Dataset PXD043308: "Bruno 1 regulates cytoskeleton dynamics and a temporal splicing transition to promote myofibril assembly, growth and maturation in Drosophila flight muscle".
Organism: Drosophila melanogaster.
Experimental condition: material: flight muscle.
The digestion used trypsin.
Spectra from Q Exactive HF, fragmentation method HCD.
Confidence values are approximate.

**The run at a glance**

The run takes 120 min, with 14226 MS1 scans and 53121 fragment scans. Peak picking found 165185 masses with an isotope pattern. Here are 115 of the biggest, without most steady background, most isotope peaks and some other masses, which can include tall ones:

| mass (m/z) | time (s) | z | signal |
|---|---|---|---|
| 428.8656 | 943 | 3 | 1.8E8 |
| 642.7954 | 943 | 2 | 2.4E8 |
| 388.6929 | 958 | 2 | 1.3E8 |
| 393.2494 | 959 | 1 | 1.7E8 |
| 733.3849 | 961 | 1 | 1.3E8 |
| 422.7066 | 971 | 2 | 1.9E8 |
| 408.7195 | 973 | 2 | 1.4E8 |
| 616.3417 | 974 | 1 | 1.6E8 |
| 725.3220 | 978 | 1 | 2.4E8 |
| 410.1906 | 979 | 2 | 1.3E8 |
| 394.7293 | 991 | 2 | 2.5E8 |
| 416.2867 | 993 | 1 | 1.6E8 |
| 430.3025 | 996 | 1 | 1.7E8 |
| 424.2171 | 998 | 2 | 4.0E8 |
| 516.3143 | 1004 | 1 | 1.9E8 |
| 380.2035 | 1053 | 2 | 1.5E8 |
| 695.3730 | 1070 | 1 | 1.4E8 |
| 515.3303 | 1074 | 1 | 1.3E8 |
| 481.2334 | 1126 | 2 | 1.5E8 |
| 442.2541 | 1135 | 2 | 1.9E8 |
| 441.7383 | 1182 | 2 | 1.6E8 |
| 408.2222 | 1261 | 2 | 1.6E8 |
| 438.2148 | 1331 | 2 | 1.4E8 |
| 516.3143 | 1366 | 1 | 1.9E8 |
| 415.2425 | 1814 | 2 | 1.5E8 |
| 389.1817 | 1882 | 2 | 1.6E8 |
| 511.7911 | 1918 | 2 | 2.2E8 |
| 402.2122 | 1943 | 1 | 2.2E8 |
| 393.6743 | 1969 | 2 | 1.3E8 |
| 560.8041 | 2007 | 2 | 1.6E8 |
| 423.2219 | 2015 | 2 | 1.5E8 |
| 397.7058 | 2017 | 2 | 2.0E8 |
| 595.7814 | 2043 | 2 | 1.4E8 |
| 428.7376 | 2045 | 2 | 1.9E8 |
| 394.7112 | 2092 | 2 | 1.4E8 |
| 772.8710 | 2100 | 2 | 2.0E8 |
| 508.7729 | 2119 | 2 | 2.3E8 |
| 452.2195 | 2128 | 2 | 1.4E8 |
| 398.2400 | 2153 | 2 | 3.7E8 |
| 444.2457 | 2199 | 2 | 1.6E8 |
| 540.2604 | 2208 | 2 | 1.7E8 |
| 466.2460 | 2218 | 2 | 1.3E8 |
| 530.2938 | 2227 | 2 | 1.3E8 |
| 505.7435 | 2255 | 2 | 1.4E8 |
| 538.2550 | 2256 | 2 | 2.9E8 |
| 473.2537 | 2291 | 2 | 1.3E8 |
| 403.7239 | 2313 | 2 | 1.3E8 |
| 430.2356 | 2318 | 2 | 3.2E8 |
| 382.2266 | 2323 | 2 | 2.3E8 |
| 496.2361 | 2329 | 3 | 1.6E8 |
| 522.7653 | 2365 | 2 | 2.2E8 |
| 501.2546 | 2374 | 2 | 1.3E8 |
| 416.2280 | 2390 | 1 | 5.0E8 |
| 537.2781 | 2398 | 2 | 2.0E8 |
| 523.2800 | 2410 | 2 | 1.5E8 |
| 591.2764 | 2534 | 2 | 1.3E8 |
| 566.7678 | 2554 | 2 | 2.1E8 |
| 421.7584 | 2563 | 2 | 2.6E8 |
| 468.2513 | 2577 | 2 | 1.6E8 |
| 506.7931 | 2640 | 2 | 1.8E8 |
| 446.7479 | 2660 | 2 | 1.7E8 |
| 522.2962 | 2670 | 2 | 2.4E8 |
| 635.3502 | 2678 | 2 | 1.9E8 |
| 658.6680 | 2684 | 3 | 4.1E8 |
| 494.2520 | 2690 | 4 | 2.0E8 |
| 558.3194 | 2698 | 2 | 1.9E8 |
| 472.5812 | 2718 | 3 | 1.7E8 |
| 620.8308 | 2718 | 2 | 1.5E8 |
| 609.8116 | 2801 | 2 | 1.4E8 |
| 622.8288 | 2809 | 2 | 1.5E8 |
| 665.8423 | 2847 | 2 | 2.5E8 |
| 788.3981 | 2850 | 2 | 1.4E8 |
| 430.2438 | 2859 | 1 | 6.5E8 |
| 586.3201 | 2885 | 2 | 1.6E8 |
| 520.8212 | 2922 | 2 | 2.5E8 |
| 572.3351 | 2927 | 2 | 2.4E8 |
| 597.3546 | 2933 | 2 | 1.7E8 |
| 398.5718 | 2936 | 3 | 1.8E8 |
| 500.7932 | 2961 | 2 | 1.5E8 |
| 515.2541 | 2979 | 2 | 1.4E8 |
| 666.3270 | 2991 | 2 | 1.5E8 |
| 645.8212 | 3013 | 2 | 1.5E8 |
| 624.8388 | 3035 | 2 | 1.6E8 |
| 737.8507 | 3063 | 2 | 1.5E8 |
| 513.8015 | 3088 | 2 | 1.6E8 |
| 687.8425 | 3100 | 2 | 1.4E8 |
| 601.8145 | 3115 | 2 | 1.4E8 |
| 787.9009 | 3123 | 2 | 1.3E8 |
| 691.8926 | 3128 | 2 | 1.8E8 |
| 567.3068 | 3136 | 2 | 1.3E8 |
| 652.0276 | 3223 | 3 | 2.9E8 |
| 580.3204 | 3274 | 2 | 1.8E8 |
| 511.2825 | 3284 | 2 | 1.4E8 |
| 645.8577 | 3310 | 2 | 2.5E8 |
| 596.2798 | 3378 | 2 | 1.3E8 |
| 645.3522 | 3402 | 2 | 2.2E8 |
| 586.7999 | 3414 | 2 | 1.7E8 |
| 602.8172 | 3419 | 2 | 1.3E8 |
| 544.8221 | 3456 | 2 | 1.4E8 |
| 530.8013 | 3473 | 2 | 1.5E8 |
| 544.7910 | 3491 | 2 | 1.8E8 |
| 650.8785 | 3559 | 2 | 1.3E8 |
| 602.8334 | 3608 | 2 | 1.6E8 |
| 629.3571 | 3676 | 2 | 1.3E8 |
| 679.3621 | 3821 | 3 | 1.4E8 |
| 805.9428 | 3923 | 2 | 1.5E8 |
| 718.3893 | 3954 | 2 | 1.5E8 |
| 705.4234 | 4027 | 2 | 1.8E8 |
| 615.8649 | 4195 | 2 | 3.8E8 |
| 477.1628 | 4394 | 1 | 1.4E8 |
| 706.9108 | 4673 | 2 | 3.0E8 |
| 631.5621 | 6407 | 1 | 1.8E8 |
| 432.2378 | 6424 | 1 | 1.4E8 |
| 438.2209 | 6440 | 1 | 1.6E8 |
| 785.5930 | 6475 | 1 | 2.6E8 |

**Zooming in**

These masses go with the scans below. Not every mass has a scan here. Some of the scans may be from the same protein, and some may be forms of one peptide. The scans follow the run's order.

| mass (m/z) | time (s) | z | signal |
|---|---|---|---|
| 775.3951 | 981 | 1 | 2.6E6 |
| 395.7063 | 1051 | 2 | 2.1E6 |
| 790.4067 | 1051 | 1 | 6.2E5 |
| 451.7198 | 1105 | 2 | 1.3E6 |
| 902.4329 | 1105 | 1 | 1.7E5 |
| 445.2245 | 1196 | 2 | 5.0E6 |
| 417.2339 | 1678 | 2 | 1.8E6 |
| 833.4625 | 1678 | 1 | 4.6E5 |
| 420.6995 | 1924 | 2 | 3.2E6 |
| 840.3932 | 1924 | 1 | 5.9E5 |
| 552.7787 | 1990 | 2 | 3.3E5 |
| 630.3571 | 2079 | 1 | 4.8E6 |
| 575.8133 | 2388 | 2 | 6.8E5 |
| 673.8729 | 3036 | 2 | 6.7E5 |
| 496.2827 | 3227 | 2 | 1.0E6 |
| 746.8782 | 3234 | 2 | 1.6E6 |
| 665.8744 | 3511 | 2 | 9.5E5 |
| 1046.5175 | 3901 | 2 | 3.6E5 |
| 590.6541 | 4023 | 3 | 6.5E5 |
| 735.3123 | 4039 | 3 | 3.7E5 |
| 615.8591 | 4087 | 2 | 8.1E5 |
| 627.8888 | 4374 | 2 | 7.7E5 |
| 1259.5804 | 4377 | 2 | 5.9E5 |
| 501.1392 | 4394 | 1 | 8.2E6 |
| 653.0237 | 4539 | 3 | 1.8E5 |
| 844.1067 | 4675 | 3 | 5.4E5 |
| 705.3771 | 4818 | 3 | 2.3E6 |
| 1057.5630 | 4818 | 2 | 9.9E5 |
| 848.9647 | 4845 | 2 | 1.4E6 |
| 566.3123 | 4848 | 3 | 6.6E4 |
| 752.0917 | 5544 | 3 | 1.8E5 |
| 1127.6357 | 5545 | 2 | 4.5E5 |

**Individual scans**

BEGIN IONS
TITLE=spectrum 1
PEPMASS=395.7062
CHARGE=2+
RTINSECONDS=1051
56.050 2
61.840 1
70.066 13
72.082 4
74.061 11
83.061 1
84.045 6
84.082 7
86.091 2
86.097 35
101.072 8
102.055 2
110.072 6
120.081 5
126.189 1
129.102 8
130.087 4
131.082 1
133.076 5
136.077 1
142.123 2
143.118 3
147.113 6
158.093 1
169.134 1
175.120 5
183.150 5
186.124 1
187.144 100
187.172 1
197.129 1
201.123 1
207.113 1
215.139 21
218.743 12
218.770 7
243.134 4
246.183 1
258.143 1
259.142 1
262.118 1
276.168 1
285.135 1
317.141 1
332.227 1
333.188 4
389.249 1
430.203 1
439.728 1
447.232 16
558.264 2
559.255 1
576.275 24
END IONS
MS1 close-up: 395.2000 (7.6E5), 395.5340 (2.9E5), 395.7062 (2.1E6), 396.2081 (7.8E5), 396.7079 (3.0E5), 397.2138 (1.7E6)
Proposed peptide: TLENGTR (0.99)
Ion assignments: a2+ 187.144, imm. L/I 86.097, y5+ 576.275, b2+ 215.139, y4+ 447.232, a1+ 74.061, imm. E-H2O 84.045, y1+ 175.120, y3+ 333.188, int LE 243.134, imm. E 102.055, y5-H2O+ 558.264, y1-NH3+ 158.093, b2-H2O+ 197.129, y2-NH3+ 259.142, y2+ 276.168, y4-NH3+ 430.203

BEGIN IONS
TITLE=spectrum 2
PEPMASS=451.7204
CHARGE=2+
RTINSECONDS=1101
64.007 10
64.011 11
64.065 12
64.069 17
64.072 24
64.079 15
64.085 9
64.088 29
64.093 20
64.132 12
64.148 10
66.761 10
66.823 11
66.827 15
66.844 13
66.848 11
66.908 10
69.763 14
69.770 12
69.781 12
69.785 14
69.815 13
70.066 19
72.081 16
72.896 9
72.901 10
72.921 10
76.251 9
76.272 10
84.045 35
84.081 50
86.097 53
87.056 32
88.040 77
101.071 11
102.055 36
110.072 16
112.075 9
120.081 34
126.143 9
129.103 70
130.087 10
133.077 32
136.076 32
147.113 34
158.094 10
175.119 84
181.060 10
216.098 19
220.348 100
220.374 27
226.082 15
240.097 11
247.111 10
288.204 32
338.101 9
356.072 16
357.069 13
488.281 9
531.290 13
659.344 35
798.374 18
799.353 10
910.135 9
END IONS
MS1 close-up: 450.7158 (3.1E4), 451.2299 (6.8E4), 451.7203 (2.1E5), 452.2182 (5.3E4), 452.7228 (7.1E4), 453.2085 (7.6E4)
Proposed peptide: NEQNEIR (0.90)
Ion assignments: y1+ 175.119, imm. L/I 86.097, imm. E 102.055, y5+ 659.344, imm. E-H2O 84.045, y2+ 288.204, a1+ 87.056, a2+ 216.098, b2-H2O+ 226.082, y4+ 531.290, imm. Q 101.071, y1-NH3+ 158.094

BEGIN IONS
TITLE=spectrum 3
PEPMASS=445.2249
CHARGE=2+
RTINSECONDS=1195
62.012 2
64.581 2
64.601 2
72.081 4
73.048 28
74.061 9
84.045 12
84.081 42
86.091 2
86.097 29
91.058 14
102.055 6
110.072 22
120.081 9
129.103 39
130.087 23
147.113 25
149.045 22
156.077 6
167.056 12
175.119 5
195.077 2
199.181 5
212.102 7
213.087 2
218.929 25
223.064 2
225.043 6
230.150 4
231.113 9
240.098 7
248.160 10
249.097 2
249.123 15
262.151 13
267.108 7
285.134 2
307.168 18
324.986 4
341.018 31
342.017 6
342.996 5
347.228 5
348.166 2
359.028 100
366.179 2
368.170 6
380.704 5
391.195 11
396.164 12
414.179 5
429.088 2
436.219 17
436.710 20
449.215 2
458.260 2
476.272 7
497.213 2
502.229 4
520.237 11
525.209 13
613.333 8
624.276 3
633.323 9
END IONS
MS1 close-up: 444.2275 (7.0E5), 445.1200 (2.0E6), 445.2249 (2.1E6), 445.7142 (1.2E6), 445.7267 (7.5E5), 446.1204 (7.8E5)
Proposed peptide: EFHEVTK (0.99)
Ion assignments: imm. K-NH3 84.081, y1-H2O+ 129.103, y1+ 147.113, y1-NH3+ 130.087, imm. H 110.072, precursor-NH3++ 436.710, y5++ 307.168, precursor-H2O++ 436.219, a2+ 249.123, b4-H2O+ 525.209, imm. E-H2O 84.045, b3-H2O+ 396.164, y2+ 248.160, imm. F 120.081, imm. T 74.061, y5+ 613.333, y4+ 476.272, a1+ 102.055, y3+ 347.228, b3+ 414.179, y6++ 380.704, y2-H2O+ 230.150, imm. V 72.081, b5-H2O+ 624.276, int HEV-H2O 348.166, int HEV 366.179, y4-H2O+ 458.260

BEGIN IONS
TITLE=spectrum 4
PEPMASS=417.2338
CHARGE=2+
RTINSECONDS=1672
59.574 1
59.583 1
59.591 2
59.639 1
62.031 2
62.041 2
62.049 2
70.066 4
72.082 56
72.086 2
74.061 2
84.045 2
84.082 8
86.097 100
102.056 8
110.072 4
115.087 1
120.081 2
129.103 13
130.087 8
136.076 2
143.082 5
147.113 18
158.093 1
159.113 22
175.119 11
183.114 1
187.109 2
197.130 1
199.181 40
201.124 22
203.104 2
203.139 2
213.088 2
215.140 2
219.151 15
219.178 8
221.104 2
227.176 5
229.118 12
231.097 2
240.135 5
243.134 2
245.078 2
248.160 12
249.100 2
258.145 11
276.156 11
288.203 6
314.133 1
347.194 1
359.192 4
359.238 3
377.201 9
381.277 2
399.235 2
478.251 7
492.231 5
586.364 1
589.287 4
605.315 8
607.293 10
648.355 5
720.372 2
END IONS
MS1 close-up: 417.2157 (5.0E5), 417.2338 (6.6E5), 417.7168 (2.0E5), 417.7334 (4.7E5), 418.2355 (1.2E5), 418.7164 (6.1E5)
Proposed peptide: LLETTEK (0.99)
Ion assignments: imm. L/I 86.097, a2+ 199.181, y1+ 147.113, y1-H2O+ 129.103, y2+ 276.156, y2-H2O+ 258.145, y5+ 607.293, y3+ 377.201, imm. E 102.056, imm. K-NH3 84.082, y1-NH3+ 130.087, y4+ 478.251, b2+ 227.176, y5-H2O+ 589.287, y3-H2O+ 359.192, imm. E-H2O 84.045, imm. T 74.061, int LE-CO 215.140, y6+ 720.372, int ET 231.097, int LE 243.134, int ET-H2O 213.088, int TT 203.104

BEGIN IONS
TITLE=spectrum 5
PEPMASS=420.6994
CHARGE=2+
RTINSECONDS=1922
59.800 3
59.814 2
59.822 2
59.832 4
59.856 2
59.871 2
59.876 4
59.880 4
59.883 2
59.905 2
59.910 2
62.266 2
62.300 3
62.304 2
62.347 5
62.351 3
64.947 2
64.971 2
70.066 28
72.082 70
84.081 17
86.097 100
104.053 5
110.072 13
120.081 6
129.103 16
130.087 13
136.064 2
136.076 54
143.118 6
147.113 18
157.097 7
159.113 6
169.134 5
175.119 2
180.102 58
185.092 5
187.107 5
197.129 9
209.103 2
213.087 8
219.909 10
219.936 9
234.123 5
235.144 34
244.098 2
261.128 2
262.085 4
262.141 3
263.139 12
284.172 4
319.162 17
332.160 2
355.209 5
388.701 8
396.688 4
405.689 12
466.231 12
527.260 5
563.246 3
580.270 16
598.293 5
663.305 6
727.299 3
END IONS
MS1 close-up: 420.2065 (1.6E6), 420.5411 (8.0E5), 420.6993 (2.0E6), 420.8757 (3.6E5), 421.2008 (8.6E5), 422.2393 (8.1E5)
Proposed peptide: LM(+15.99)AM(+15.99)QSK (0.90)
Ion assignments: imm. L/I 86.097, y1+ 147.113, imm. K-NH3 84.081, y1-H2O+ 129.103, y5+ 580.270, y1-NH3+ 130.087, b2-CH4SO+ 197.129, precursor-CH4SO++ 388.701, y6-CH4SO+ 663.305, imm. M 104.053, y6+ 727.299, y5-NH3+ 563.246, b3+ 332.160, b2+ 261.128

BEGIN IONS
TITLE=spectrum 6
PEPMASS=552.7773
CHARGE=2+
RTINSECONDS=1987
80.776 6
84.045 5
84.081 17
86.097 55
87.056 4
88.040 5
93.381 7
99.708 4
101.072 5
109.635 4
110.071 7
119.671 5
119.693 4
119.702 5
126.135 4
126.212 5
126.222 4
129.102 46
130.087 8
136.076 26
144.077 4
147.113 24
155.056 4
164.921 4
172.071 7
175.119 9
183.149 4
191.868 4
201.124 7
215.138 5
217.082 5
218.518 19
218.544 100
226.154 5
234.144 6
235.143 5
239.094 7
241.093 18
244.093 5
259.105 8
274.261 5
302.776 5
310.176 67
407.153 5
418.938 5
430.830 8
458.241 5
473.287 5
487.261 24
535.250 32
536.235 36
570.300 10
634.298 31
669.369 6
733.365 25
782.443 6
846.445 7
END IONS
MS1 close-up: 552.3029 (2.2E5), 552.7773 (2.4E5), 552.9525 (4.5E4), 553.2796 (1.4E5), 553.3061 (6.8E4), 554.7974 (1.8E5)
Proposed peptide: NGSLVM(+15.99)SPQR (0.99)
Ion assignments: imm. L/I 86.097, y5+ 634.298, y6+ 733.365, y4+ 487.261, b3-H2O+ 241.093, y5-CH4SO+ 570.300, y1+ 175.119, b3+ 259.105, b2+ 172.071, y7+ 846.445, y6-CH4SO+ 669.369, imm. Q-NH3 84.045, y8-H2O++ 458.241, imm. Q 101.072, a2+ 144.077, a1+ 87.056

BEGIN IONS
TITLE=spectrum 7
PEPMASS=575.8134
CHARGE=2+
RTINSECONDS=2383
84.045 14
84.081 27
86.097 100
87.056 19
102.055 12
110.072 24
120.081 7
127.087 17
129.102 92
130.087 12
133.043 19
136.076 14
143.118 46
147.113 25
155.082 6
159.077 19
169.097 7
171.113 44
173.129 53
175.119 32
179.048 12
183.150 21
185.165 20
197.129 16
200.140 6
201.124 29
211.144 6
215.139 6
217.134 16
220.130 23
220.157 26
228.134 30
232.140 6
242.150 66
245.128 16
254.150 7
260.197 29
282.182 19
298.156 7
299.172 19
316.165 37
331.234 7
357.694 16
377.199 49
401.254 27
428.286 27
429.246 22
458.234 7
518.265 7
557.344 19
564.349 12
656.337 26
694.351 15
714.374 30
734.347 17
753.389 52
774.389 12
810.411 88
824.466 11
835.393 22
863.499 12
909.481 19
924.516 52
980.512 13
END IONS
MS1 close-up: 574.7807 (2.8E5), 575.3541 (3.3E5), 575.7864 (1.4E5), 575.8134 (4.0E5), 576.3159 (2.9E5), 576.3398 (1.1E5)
Proposed peptide: AVAVGPPTPEGR (0.99)
Ion assignments: y8+ 810.411, b3+ 242.150, y7+ 753.389, y7++ 377.199, a2+ 143.118, b2+ 171.113, y1+ 175.119, int AVG 228.134, y6+ 656.337, y9+ 909.481, imm. E-H2O 84.045, y10+ 980.512, imm. E 102.055, y4+ 458.234, int VGP 254.150, y2+ 232.140

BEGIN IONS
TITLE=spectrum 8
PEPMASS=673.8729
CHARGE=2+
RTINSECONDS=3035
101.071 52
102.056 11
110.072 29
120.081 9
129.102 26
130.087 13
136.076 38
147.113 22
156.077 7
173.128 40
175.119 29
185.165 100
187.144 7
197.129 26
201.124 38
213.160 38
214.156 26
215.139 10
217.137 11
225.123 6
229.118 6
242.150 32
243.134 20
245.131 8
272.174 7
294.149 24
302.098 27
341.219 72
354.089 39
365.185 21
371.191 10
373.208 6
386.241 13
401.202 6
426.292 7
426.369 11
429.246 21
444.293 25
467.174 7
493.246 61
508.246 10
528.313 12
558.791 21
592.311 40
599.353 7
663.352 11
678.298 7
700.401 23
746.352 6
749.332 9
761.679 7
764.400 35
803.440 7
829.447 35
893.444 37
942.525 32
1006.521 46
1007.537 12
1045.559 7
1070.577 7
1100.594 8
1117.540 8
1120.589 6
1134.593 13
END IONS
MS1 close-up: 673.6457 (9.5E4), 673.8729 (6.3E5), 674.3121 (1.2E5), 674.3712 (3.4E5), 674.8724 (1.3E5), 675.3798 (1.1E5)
Proposed peptide: VIQLETAVGAAM(+15.99)K (0.99)
Ion assignments: a2+ 185.165, b3+ 341.219, y5+ 493.246, imm. Q 101.071, y10+ 1006.521, y6+ 592.311, b2+ 213.160, y9+ 893.444, y8+ 764.400, y9-CH4SO+ 829.447, y10-CH4SO+ 942.525, int IQ 242.150, int IQ-CO 214.156, y1-H2O+ 129.102, y2+ 294.149, y8-CH4SO+ 700.401, y1+ 147.113, y5-CH4SO+ 429.246, y3+ 365.185, y11-H2O++ 558.791, int LE 243.134, y1-NH3+ 130.087, y11+ 1134.593, y6-CH4SO+ 528.313, imm. E 102.056, y7+ 663.352, int LE-CO 215.139, int QLE 371.191, y7-CH4SO+ 599.353, int ETAV 401.202, int LE-H2O 225.123

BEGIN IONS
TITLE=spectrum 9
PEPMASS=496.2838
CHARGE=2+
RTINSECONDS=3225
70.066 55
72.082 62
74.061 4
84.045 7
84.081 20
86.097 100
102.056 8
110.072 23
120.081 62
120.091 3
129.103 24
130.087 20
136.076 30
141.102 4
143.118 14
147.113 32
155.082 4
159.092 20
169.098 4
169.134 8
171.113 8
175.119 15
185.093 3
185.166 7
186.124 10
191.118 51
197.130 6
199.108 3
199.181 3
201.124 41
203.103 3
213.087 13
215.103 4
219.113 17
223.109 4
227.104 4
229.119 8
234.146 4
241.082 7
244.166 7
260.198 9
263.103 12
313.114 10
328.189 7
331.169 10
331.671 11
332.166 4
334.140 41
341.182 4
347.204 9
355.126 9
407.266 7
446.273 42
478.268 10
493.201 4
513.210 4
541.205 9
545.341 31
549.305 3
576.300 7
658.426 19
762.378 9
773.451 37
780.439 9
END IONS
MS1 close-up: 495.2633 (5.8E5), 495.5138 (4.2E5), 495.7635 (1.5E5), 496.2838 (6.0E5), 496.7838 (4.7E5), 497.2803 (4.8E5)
Proposed peptide: AFDLVVATR (0.99)
Ion assignments: imm. L/I 86.097, imm. V 72.082, imm. F 120.081, a2+ 191.118, y4+ 446.273, int DL-CO 201.124, b3+ 334.140, y7+ 773.451, y5+ 545.341, y6+ 658.426, b2+ 219.113, y1+ 175.119, int VA-CO 143.118, int FD 263.103, y3+ 347.204, int DL 229.119, int VA 171.113, int DLV 328.189, imm. T 74.061

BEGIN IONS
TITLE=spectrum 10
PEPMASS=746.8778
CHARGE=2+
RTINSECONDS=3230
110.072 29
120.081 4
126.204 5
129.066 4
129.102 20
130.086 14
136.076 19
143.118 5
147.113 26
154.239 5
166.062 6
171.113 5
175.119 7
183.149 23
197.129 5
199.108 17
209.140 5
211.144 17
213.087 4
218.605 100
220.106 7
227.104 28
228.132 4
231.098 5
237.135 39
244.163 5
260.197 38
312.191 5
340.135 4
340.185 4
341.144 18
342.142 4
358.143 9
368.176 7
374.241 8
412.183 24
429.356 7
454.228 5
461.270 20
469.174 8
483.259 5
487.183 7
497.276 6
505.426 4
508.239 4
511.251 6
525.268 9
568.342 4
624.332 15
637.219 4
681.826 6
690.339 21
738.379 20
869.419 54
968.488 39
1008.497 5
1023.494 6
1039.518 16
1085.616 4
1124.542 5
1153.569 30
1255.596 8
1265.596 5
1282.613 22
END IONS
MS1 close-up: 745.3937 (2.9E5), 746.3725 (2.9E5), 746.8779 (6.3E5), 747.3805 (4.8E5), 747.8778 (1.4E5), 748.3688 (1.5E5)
Proposed peptide: LPENAVMNYSNLK (0.99)
Ion assignments: b8+ 869.419, y8+ 968.488, y2+ 260.197, y10+ 1153.569, int PE 227.104, y1+ 147.113, int PENA 412.183, a2+ 183.149, y11+ 1282.613, y12++ 690.339, y1-H2O+ 129.102, y6+ 738.379, y4+ 461.270, imm. Y 136.076, int PEN 341.144, b2+ 211.144, int PE-CO 199.108, y9+ 1039.518, b6+ 624.332, y1-NH3+ 130.086, b5+ 525.268, y3+ 374.241, a5+ 497.276, int PENAV 511.251, y12-NH3++ 681.826, y11-NH3+ 1265.596, b4+ 454.228, int AV 171.113, int AV-CO 143.118, a3+ 312.191, b3+ 340.185, b5-NH3+ 508.239

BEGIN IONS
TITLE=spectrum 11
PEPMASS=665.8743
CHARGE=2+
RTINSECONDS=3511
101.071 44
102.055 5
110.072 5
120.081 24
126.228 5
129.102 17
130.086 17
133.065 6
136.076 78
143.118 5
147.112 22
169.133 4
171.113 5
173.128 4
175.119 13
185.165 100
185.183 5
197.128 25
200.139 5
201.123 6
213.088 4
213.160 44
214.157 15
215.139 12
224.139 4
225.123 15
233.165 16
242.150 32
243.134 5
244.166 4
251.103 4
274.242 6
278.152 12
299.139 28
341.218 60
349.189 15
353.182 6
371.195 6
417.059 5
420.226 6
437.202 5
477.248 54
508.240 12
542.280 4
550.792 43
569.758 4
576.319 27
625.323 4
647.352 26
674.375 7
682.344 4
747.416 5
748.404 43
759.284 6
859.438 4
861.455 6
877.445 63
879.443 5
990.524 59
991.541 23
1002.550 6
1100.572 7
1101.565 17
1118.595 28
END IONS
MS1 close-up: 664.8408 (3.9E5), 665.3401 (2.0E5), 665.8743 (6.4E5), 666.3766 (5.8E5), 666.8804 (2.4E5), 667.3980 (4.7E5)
Relative to scan 8, the neutral mass is about 16.00 Da lighter. Recurring here: scan 8's b2+, b3+ and y1+. Shifted by that mass: scan 8's y2+ to 278.152, y3+ to 349.189, y5+ to 477.248, y6+ to 576.319, y7+ to 647.352.
Proposed peptide: VIQLETAVGAAMK (0.99)
Ion assignments: a2+ 185.165, y9+ 877.445, b3+ 341.218, y10+ 990.524, y5+ 477.248, imm. Q 101.071, b2+ 213.160, y8+ 748.404, y11-H2O++ 550.792, int IQ 242.150, y11+ 1118.595, y6+ 576.319, y7+ 647.352, y1+ 147.112, y11-NH3+ 1101.565, y1-NH3+ 130.086, y1-H2O+ 129.102, y3+ 349.189, int IQ-CO 214.157, int LE-H2O 225.123, int LE-CO 215.139, y2+ 278.152, y11-H2O+ 1100.572, int QLE-H2O 353.182, int QLE 371.195, y4+ 420.226, int AV-CO 143.118, int AV 171.113, int LE 243.134, imm. E 102.055, y9-H2O+ 859.438

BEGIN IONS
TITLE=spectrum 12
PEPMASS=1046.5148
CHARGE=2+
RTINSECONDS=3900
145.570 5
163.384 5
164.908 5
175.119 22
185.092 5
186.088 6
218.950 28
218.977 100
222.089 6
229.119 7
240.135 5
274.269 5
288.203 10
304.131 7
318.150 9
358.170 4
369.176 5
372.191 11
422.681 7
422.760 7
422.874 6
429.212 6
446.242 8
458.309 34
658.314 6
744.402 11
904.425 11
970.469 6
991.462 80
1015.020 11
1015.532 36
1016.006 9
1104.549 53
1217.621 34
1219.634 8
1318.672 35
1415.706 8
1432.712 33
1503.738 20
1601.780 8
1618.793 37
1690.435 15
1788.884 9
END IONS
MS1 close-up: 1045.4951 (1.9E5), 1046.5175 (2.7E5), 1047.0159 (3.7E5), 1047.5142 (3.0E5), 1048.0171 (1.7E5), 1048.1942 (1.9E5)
Proposed peptide: GVM(+15.99)GLDANTLLSC(+57.02)GNDAVLR (0.99)
Ion assignments: y9+ 991.462, y10+ 1104.549, y15+ 1618.793, y12+ 1318.672, y4+ 458.309, y11+ 1217.621, y13+ 1432.712, y1+ 175.119, y14+ 1503.738, y8+ 904.425, y7+ 744.402, y2+ 288.203, y17+ 1788.884, int M(+15.99)GL 318.150, y15-NH3+ 1601.780, y13-NH3+ 1415.706, int LD 229.119, b3+ 304.131, int AN 186.088, b10-H2O+ 970.469, b3-CH4SO+ 240.135

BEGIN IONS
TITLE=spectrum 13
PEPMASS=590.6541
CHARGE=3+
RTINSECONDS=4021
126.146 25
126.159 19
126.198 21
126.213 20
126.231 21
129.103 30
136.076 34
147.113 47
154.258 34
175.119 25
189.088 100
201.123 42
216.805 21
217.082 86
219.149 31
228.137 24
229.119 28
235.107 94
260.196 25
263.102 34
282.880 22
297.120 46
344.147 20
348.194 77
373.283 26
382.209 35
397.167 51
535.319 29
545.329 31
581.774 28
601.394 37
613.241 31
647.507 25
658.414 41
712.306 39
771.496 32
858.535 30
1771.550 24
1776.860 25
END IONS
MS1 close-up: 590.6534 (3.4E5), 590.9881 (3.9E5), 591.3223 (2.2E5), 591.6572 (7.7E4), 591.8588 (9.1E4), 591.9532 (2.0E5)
Proposed peptide: SEVC(+57.02)HVVTSGIVELLK (0.99)
Ion assignments: a2+ 189.088, b2+ 217.082, int VC(+57.02)H 397.167, y1+ 147.113, b6+ 712.306, y5+ 601.394, y7+ 771.496, b5+ 613.241, y1-H2O+ 129.103, y8+ 858.535, y3+ 373.283, y2+ 260.196

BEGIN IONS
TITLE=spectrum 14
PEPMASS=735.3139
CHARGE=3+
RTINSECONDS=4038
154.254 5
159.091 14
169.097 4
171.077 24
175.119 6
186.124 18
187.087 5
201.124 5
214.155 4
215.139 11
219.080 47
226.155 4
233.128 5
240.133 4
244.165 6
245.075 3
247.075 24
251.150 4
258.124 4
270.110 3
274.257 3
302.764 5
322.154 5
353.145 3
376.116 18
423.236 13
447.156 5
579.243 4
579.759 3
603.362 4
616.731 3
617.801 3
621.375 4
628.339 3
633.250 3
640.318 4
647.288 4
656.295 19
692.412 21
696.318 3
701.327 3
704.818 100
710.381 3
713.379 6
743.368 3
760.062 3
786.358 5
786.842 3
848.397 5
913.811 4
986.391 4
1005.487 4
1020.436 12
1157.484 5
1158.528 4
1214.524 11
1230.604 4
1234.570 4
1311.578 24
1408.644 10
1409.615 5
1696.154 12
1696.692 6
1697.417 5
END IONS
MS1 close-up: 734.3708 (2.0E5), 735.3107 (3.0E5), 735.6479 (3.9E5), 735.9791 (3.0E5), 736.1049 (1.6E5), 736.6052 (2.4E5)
Proposed peptide: DMEAWYPPGHGDFYDTFR (0.99)
Ion assignments: y12++ 704.818, a2+ 219.080, b2+ 247.075, y11+ 1311.578, y11++ 656.295, b3+ 376.116, imm. W 159.091, y3+ 423.236, y8+ 1020.436, y10+ 1214.524, y12+ 1408.644, y1+ 175.119, b4+ 447.156, y6+ 848.397, y13++ 786.358, int AW 258.124, y11-H2O++ 647.288, y5+ 701.327

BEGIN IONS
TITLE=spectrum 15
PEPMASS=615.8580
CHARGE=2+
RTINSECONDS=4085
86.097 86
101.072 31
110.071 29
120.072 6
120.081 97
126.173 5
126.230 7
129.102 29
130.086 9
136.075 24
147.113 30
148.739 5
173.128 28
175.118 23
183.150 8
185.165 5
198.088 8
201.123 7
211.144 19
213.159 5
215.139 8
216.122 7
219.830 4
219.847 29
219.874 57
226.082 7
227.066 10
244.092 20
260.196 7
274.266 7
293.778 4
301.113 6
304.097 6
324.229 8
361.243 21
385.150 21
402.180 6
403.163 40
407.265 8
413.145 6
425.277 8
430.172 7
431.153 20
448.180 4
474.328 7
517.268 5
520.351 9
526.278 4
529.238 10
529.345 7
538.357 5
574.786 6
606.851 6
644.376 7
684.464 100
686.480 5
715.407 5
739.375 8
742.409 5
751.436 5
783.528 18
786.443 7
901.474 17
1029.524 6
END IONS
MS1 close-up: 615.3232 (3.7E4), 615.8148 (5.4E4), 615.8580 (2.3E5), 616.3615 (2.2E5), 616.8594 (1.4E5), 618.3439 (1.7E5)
Proposed peptide: QDGFVPLLTLK (0.99)
Ion assignments: y6+ 684.464, imm. F 120.081, imm. L/I 86.097, a1+ 101.072, y1+ 147.113, y1-H2O+ 129.102, y3+ 361.243, b2+ 244.092, b4-NH3+ 431.153, int PL 211.144, y7+ 783.528, b2-NH3+ 227.066, b5-H2O+ 529.238, y1-NH3+ 130.086, int PLLT 425.277, int PLL 324.229, int LT 215.139, b7-H2O+ 739.375, int PL-CO 183.150, y4+ 474.328, b4-H2O+ 430.172, b2-H2O+ 226.082, y2+ 260.196, precursor-H2O++ 606.851, b3+ 301.113, int PLLTL 538.357, b4+ 448.180

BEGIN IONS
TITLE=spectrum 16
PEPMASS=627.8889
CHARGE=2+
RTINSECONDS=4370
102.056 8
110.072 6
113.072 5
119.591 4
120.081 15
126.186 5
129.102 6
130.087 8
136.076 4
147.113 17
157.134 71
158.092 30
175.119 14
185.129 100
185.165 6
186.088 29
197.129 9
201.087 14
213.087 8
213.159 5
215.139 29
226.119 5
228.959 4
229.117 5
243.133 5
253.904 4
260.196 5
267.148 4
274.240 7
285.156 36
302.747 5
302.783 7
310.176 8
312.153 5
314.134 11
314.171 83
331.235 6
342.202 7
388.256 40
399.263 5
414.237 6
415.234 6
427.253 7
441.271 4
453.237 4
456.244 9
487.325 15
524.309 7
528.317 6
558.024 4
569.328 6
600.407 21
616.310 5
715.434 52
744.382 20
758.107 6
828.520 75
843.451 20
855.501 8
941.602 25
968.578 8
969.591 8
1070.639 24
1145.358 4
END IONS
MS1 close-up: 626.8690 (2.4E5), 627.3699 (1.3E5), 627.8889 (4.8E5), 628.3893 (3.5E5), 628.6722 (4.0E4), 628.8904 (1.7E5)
Proposed peptide: LAEIIDLVGAIK (0.99)
Ion assignments: b2+ 185.129, b3+ 314.171, y8+ 828.520, a2+ 157.134, y7+ 715.434, y4+ 388.256, int EI-CO 215.139, y9+ 941.602, y10+ 1070.639, y6+ 600.407, y1+ 147.113, y5+ 487.325, int AE 201.087, y1-NH3+ 130.087, imm. E 102.056, int IID 342.202, b4+ 427.253, y1-H2O+ 129.102, int LV-CO 185.165, y3+ 331.235, int ID 229.117, int EI 243.133, a4+ 399.263, int LV 213.159, y2+ 260.196, int IDLV 441.271

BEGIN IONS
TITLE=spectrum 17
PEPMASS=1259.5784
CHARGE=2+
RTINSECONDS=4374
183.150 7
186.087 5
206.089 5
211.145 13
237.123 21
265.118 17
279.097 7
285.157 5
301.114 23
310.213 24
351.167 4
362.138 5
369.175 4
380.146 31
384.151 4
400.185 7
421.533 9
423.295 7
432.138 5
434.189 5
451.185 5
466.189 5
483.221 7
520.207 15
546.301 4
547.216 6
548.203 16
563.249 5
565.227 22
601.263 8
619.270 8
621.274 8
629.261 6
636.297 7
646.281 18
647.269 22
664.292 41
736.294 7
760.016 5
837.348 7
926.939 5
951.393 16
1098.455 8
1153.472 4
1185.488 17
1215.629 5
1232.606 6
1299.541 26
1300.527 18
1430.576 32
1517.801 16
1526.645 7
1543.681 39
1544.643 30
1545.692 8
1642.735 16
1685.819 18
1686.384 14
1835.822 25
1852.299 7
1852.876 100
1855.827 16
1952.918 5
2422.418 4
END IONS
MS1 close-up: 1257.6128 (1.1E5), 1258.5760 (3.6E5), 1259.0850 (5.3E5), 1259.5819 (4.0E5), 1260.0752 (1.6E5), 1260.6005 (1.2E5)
Proposed peptide: TYDANVPLVLMNSFNTDEDTEK at M+2 (0.99)
Ion assignments: y16+ 1852.876, b6+ 664.292, y13+ 1543.681, y12+ 1430.576, b3+ 380.146, y11+ 1299.541, y16-NH3+ 1835.822, int VPL 310.213, int DAN 301.114, b6-NH3+ 647.269, b5+ 565.227, a2+ 237.123, b6-H2O+ 646.281, y10+ 1185.488, b2+ 265.118, y14+ 1642.735, y8+ 951.393, b5-NH3+ 548.203, int PL 211.145, y9+ 1098.455, y5+ 621.274, a6+ 636.297, y7+ 837.348, int PL-CO 183.150, int DANV 400.185, y6+ 736.294, y13-NH3+ 1526.645, int PLVL 423.295, int YD 279.097, b5-H2O+ 547.216, b4+ 451.185, int AN 186.087, int ANV 285.157, y16++ 926.939, b3-H2O+ 362.138

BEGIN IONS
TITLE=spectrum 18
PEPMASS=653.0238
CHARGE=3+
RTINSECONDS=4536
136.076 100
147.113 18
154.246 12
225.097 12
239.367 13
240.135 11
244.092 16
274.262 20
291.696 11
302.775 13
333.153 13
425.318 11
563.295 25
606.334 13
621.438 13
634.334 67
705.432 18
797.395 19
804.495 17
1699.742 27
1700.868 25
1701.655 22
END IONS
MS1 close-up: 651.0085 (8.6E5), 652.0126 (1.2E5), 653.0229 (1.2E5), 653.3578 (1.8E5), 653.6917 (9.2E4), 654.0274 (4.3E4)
Proposed peptide: HSLPQAYLDQVANFIIK (0.90)
Ion assignments: imm. Y 136.076, b6+ 634.334, b5+ 563.295, b7+ 797.395, y6+ 705.432, y1+ 147.113, y7+ 804.495, int DQ 244.092, a6+ 606.334, b2+ 225.097

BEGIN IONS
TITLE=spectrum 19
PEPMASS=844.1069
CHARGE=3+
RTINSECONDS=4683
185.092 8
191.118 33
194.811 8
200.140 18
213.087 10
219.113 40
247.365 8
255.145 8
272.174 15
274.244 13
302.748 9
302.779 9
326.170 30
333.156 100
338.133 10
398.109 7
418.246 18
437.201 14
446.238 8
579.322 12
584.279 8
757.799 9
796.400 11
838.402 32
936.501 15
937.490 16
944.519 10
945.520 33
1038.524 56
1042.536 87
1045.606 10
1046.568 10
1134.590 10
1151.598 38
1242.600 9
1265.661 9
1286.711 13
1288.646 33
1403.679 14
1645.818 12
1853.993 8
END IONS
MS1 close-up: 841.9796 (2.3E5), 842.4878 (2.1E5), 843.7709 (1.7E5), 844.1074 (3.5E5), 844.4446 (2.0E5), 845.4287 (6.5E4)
Proposed peptide: FANIPDIIELDHLTVSGDVTFGR at M+1 (0.99)
Ion assignments: b3+ 333.156, y19++ 1042.536, y10+ 1038.524, b2+ 219.113, y11+ 1151.598, y12+ 1288.646, a2+ 191.118, y8+ 838.402, int IPD 326.170, a4+ 418.246, y9+ 937.490, y17++ 936.501, y13+ 1403.679, y5+ 579.322, y15+ 1645.818, int PD 213.087, y11-NH3+ 1134.590, b4+ 446.238, y17-H2O+ 1853.993, int PD-CO 185.092

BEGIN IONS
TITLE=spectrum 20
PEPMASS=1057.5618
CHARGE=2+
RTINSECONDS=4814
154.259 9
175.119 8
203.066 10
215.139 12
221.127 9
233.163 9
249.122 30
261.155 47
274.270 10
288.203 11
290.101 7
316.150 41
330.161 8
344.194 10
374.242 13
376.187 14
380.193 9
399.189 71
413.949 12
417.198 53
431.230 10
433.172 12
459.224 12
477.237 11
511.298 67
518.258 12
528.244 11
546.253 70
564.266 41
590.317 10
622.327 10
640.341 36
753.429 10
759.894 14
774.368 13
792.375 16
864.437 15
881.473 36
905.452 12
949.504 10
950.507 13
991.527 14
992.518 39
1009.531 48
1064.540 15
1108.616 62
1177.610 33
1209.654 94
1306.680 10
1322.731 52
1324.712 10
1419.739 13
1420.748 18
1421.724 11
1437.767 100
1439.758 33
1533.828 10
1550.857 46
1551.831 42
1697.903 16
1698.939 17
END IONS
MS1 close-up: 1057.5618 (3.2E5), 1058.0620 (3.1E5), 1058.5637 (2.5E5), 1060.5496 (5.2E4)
Proposed peptide: SDLTFLDLTVQQIEHLNK (0.99)
Ion assignments: y12+ 1437.767, y10+ 1209.654, b4-H2O+ 399.189, b5-H2O+ 546.253, y4+ 511.298, y9+ 1108.616, b4+ 417.198, y11+ 1322.731, y8+ 1009.531, y2+ 261.155, y13+ 1550.857, b5+ 564.266, b3+ 316.150, y8-NH3+ 992.518, y5+ 640.341, y7+ 881.473, int TF 249.122, y12-NH3+ 1420.748, y14+ 1697.903, b7+ 792.375, y8-H2O+ 991.527, int FLD 376.187, y12-H2O+ 1419.739, y3+ 374.242, b7-H2O+ 774.368, int LT 215.139, b8+ 905.452, int DLTF 477.237, y6+ 753.429, y13-NH3+ 1533.828, b2+ 203.066, y5-H2O+ 622.327, int TF-CO 221.127, int IEH 380.193

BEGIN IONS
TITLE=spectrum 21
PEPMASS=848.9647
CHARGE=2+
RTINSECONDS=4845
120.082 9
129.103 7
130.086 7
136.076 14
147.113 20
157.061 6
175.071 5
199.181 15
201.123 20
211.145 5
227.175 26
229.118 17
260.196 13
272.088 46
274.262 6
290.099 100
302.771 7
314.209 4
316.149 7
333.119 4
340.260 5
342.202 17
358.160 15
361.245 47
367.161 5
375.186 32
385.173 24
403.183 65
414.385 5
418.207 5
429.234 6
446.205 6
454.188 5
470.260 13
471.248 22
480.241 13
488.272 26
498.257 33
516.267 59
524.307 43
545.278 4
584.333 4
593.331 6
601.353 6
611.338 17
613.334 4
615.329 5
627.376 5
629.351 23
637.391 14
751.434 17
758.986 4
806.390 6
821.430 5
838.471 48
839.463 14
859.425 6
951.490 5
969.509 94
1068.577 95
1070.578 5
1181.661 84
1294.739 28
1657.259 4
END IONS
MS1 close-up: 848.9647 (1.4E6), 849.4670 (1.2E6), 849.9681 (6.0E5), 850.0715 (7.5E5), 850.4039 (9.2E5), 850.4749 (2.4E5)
Proposed peptide: SSDLLLVMSNLYTLK (0.99)
Ion assignments: b3+ 290.099, y9+ 1068.577, y8+ 969.509, y10+ 1181.661, b4+ 403.183, b5+ 516.267, y7+ 838.471, y3+ 361.245, b3-H2O+ 272.088, y4+ 524.307, b5-H2O+ 498.257, a4+ 375.186, y11+ 1294.739, a5+ 488.272, int LL 227.175, b4-H2O+ 385.173, b6+ 629.351, y1+ 147.113, int DL-CO 201.123, y6+ 751.434, b6-H2O+ 611.338, int DLL 342.202, int DL 229.118, int LL-CO 199.181, y5+ 637.391, imm. Y 136.076, y2+ 260.196, y1-NH3+ 130.086, y1-H2O+ 129.103, int SDL 316.149, int MSNL 446.205, b2-H2O+ 157.061, int SDLL 429.234, a6+ 601.353, y8-H2O+ 951.490, b2+ 175.071, int LLL 340.260

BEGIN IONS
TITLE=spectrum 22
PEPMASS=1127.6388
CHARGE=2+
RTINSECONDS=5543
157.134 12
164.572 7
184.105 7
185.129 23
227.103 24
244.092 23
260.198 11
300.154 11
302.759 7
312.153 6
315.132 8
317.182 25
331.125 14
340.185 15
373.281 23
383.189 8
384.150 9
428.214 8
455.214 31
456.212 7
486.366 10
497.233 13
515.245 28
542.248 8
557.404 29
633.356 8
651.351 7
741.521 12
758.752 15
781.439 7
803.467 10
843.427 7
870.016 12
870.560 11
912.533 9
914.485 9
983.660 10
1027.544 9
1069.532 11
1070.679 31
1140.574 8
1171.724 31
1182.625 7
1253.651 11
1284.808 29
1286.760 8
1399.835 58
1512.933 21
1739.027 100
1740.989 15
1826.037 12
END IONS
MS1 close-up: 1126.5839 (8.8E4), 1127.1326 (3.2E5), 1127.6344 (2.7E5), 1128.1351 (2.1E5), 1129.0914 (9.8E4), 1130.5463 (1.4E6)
Proposed peptide: LADQSPELDLTSLEALAILLK at M+1 (0.99)
Ion assignments: y16+ 1739.027, y13+ 1399.835, y11+ 1171.724, y10+ 1070.679, int PELD 455.214, y5+ 557.404, y12+ 1284.808, b5+ 515.245, int PE 227.103, y3+ 373.281, b2+ 185.129, int DQ 244.092, y14+ 1512.933, int PEL 340.185, int DQS 331.125, b5-H2O+ 497.233, y16++ 870.016, y7+ 741.521, y17+ 1826.037, a2+ 157.134, y2+ 260.198, b3+ 300.154, y8+ 870.560, y4+ 486.366, y9+ 983.660, b4+ 428.214, int ADQ 315.132

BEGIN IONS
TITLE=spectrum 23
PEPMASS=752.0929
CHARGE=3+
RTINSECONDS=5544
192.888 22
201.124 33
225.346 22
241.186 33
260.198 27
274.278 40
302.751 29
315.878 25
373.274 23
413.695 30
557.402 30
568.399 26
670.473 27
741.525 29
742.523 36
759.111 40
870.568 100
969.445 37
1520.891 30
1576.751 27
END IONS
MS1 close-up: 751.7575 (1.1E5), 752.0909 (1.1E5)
Proposed peptide: LADQSPELDLTSLEALAILLK at M+1 (0.90)
Ion assignments: y8+ 870.568, b9+ 969.445, y7+ iso1 742.523, y5+ 557.402, y7+ 741.525, y2+ 260.198

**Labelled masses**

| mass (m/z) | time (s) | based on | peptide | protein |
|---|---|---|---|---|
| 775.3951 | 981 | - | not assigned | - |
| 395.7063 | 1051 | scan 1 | TLENGTR | Ugp |
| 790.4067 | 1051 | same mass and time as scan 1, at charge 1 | TLENGTR | Ugp |
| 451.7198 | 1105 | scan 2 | NEQNEIR | Ugp |
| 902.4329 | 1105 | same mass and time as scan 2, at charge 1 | NEQNEIR | Ugp |
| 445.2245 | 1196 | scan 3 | EFHEVTK | Ugp |
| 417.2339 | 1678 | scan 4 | LLETTEK | Ugp |
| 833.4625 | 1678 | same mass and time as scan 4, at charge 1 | LLETTEK | Ugp |
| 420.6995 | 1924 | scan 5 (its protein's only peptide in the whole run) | LM(+15.99)AM(+15.99)QSK | lectin-30A (rests on one peptide) |
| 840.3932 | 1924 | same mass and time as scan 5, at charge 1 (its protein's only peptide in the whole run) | LM(+15.99)AM(+15.99)QSK | lectin-30A (rests on one peptide) |
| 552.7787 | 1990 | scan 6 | NGSLVM(+15.99)SPQR | Ugp |
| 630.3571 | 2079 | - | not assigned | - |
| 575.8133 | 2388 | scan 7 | AVAVGPPTPEGR | Plap |
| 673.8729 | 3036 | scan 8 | VIQLETAVGAAM(+15.99)K | Ugp |
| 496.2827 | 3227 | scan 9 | AFDLVVATR | Plap |
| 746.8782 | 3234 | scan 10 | LPENAVMNYSNLK | Ugp |
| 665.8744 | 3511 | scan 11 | VIQLETAVGAAMK | Ugp |
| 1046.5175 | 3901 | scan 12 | GVM(+15.99)GLDANTLLSC(+57.02)GNDAVLR | Plap |
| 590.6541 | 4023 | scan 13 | SEVC(+57.02)HVVTSGIVELLK | Plap |
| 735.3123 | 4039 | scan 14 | DMEAWYPPGHGDFYDTFR | Ugp |
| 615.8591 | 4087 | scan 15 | QDGFVPLLTLK | Plap |
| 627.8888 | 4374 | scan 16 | LAEIIDLVGAIK | Plap |
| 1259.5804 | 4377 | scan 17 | TYDANVPLVLMNSFNTDEDTEK at M+2 | Ugp |
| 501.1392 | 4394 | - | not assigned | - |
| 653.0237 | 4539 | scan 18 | HSLPQAYLDQVANFIIK | Plap |
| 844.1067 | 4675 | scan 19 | FANIPDIIELDHLTVSGDVTFGR at M+1 | Ugp |
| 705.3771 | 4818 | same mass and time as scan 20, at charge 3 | SDLTFLDLTVQQIEHLNK | Ugp |
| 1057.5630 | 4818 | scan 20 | SDLTFLDLTVQQIEHLNK | Ugp |
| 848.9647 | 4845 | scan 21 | SSDLLLVMSNLYTLK | Ugp |
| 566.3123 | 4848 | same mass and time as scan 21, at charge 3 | SSDLLLVMSNLYTLK | Ugp |
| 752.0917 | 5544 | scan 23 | LADQSPELDLTSLEALAILLK at M+1 | Plap |
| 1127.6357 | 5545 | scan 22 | LADQSPELDLTSLEALAILLK at M+1 | Plap |

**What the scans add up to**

- Scans 1, 2, 3, 4, 6, 8, 10, 11, 14, 17, 19, 20 and 21: 12 peptides of UTP--glucose-1-phosphate uridylyltransferase (Ugp, Q9VSW2). These scans cover residues 22-28, 42-48, 84-96, 100-106, 138-177, 217-234, 362-381, 402-426 and 451-473 of its 513 residues.
- Scans 7, 9, 12, 13, 15, 16, 18, 22 and 23: 8 peptides of Phospholipase A2 activating protein homolog (Plap, Q9GUB1). These scans cover residues 23-34, 95-105, 198-217, 319-327, 442-458, 575-595, 666-677 and 705-720 of its 787 residues.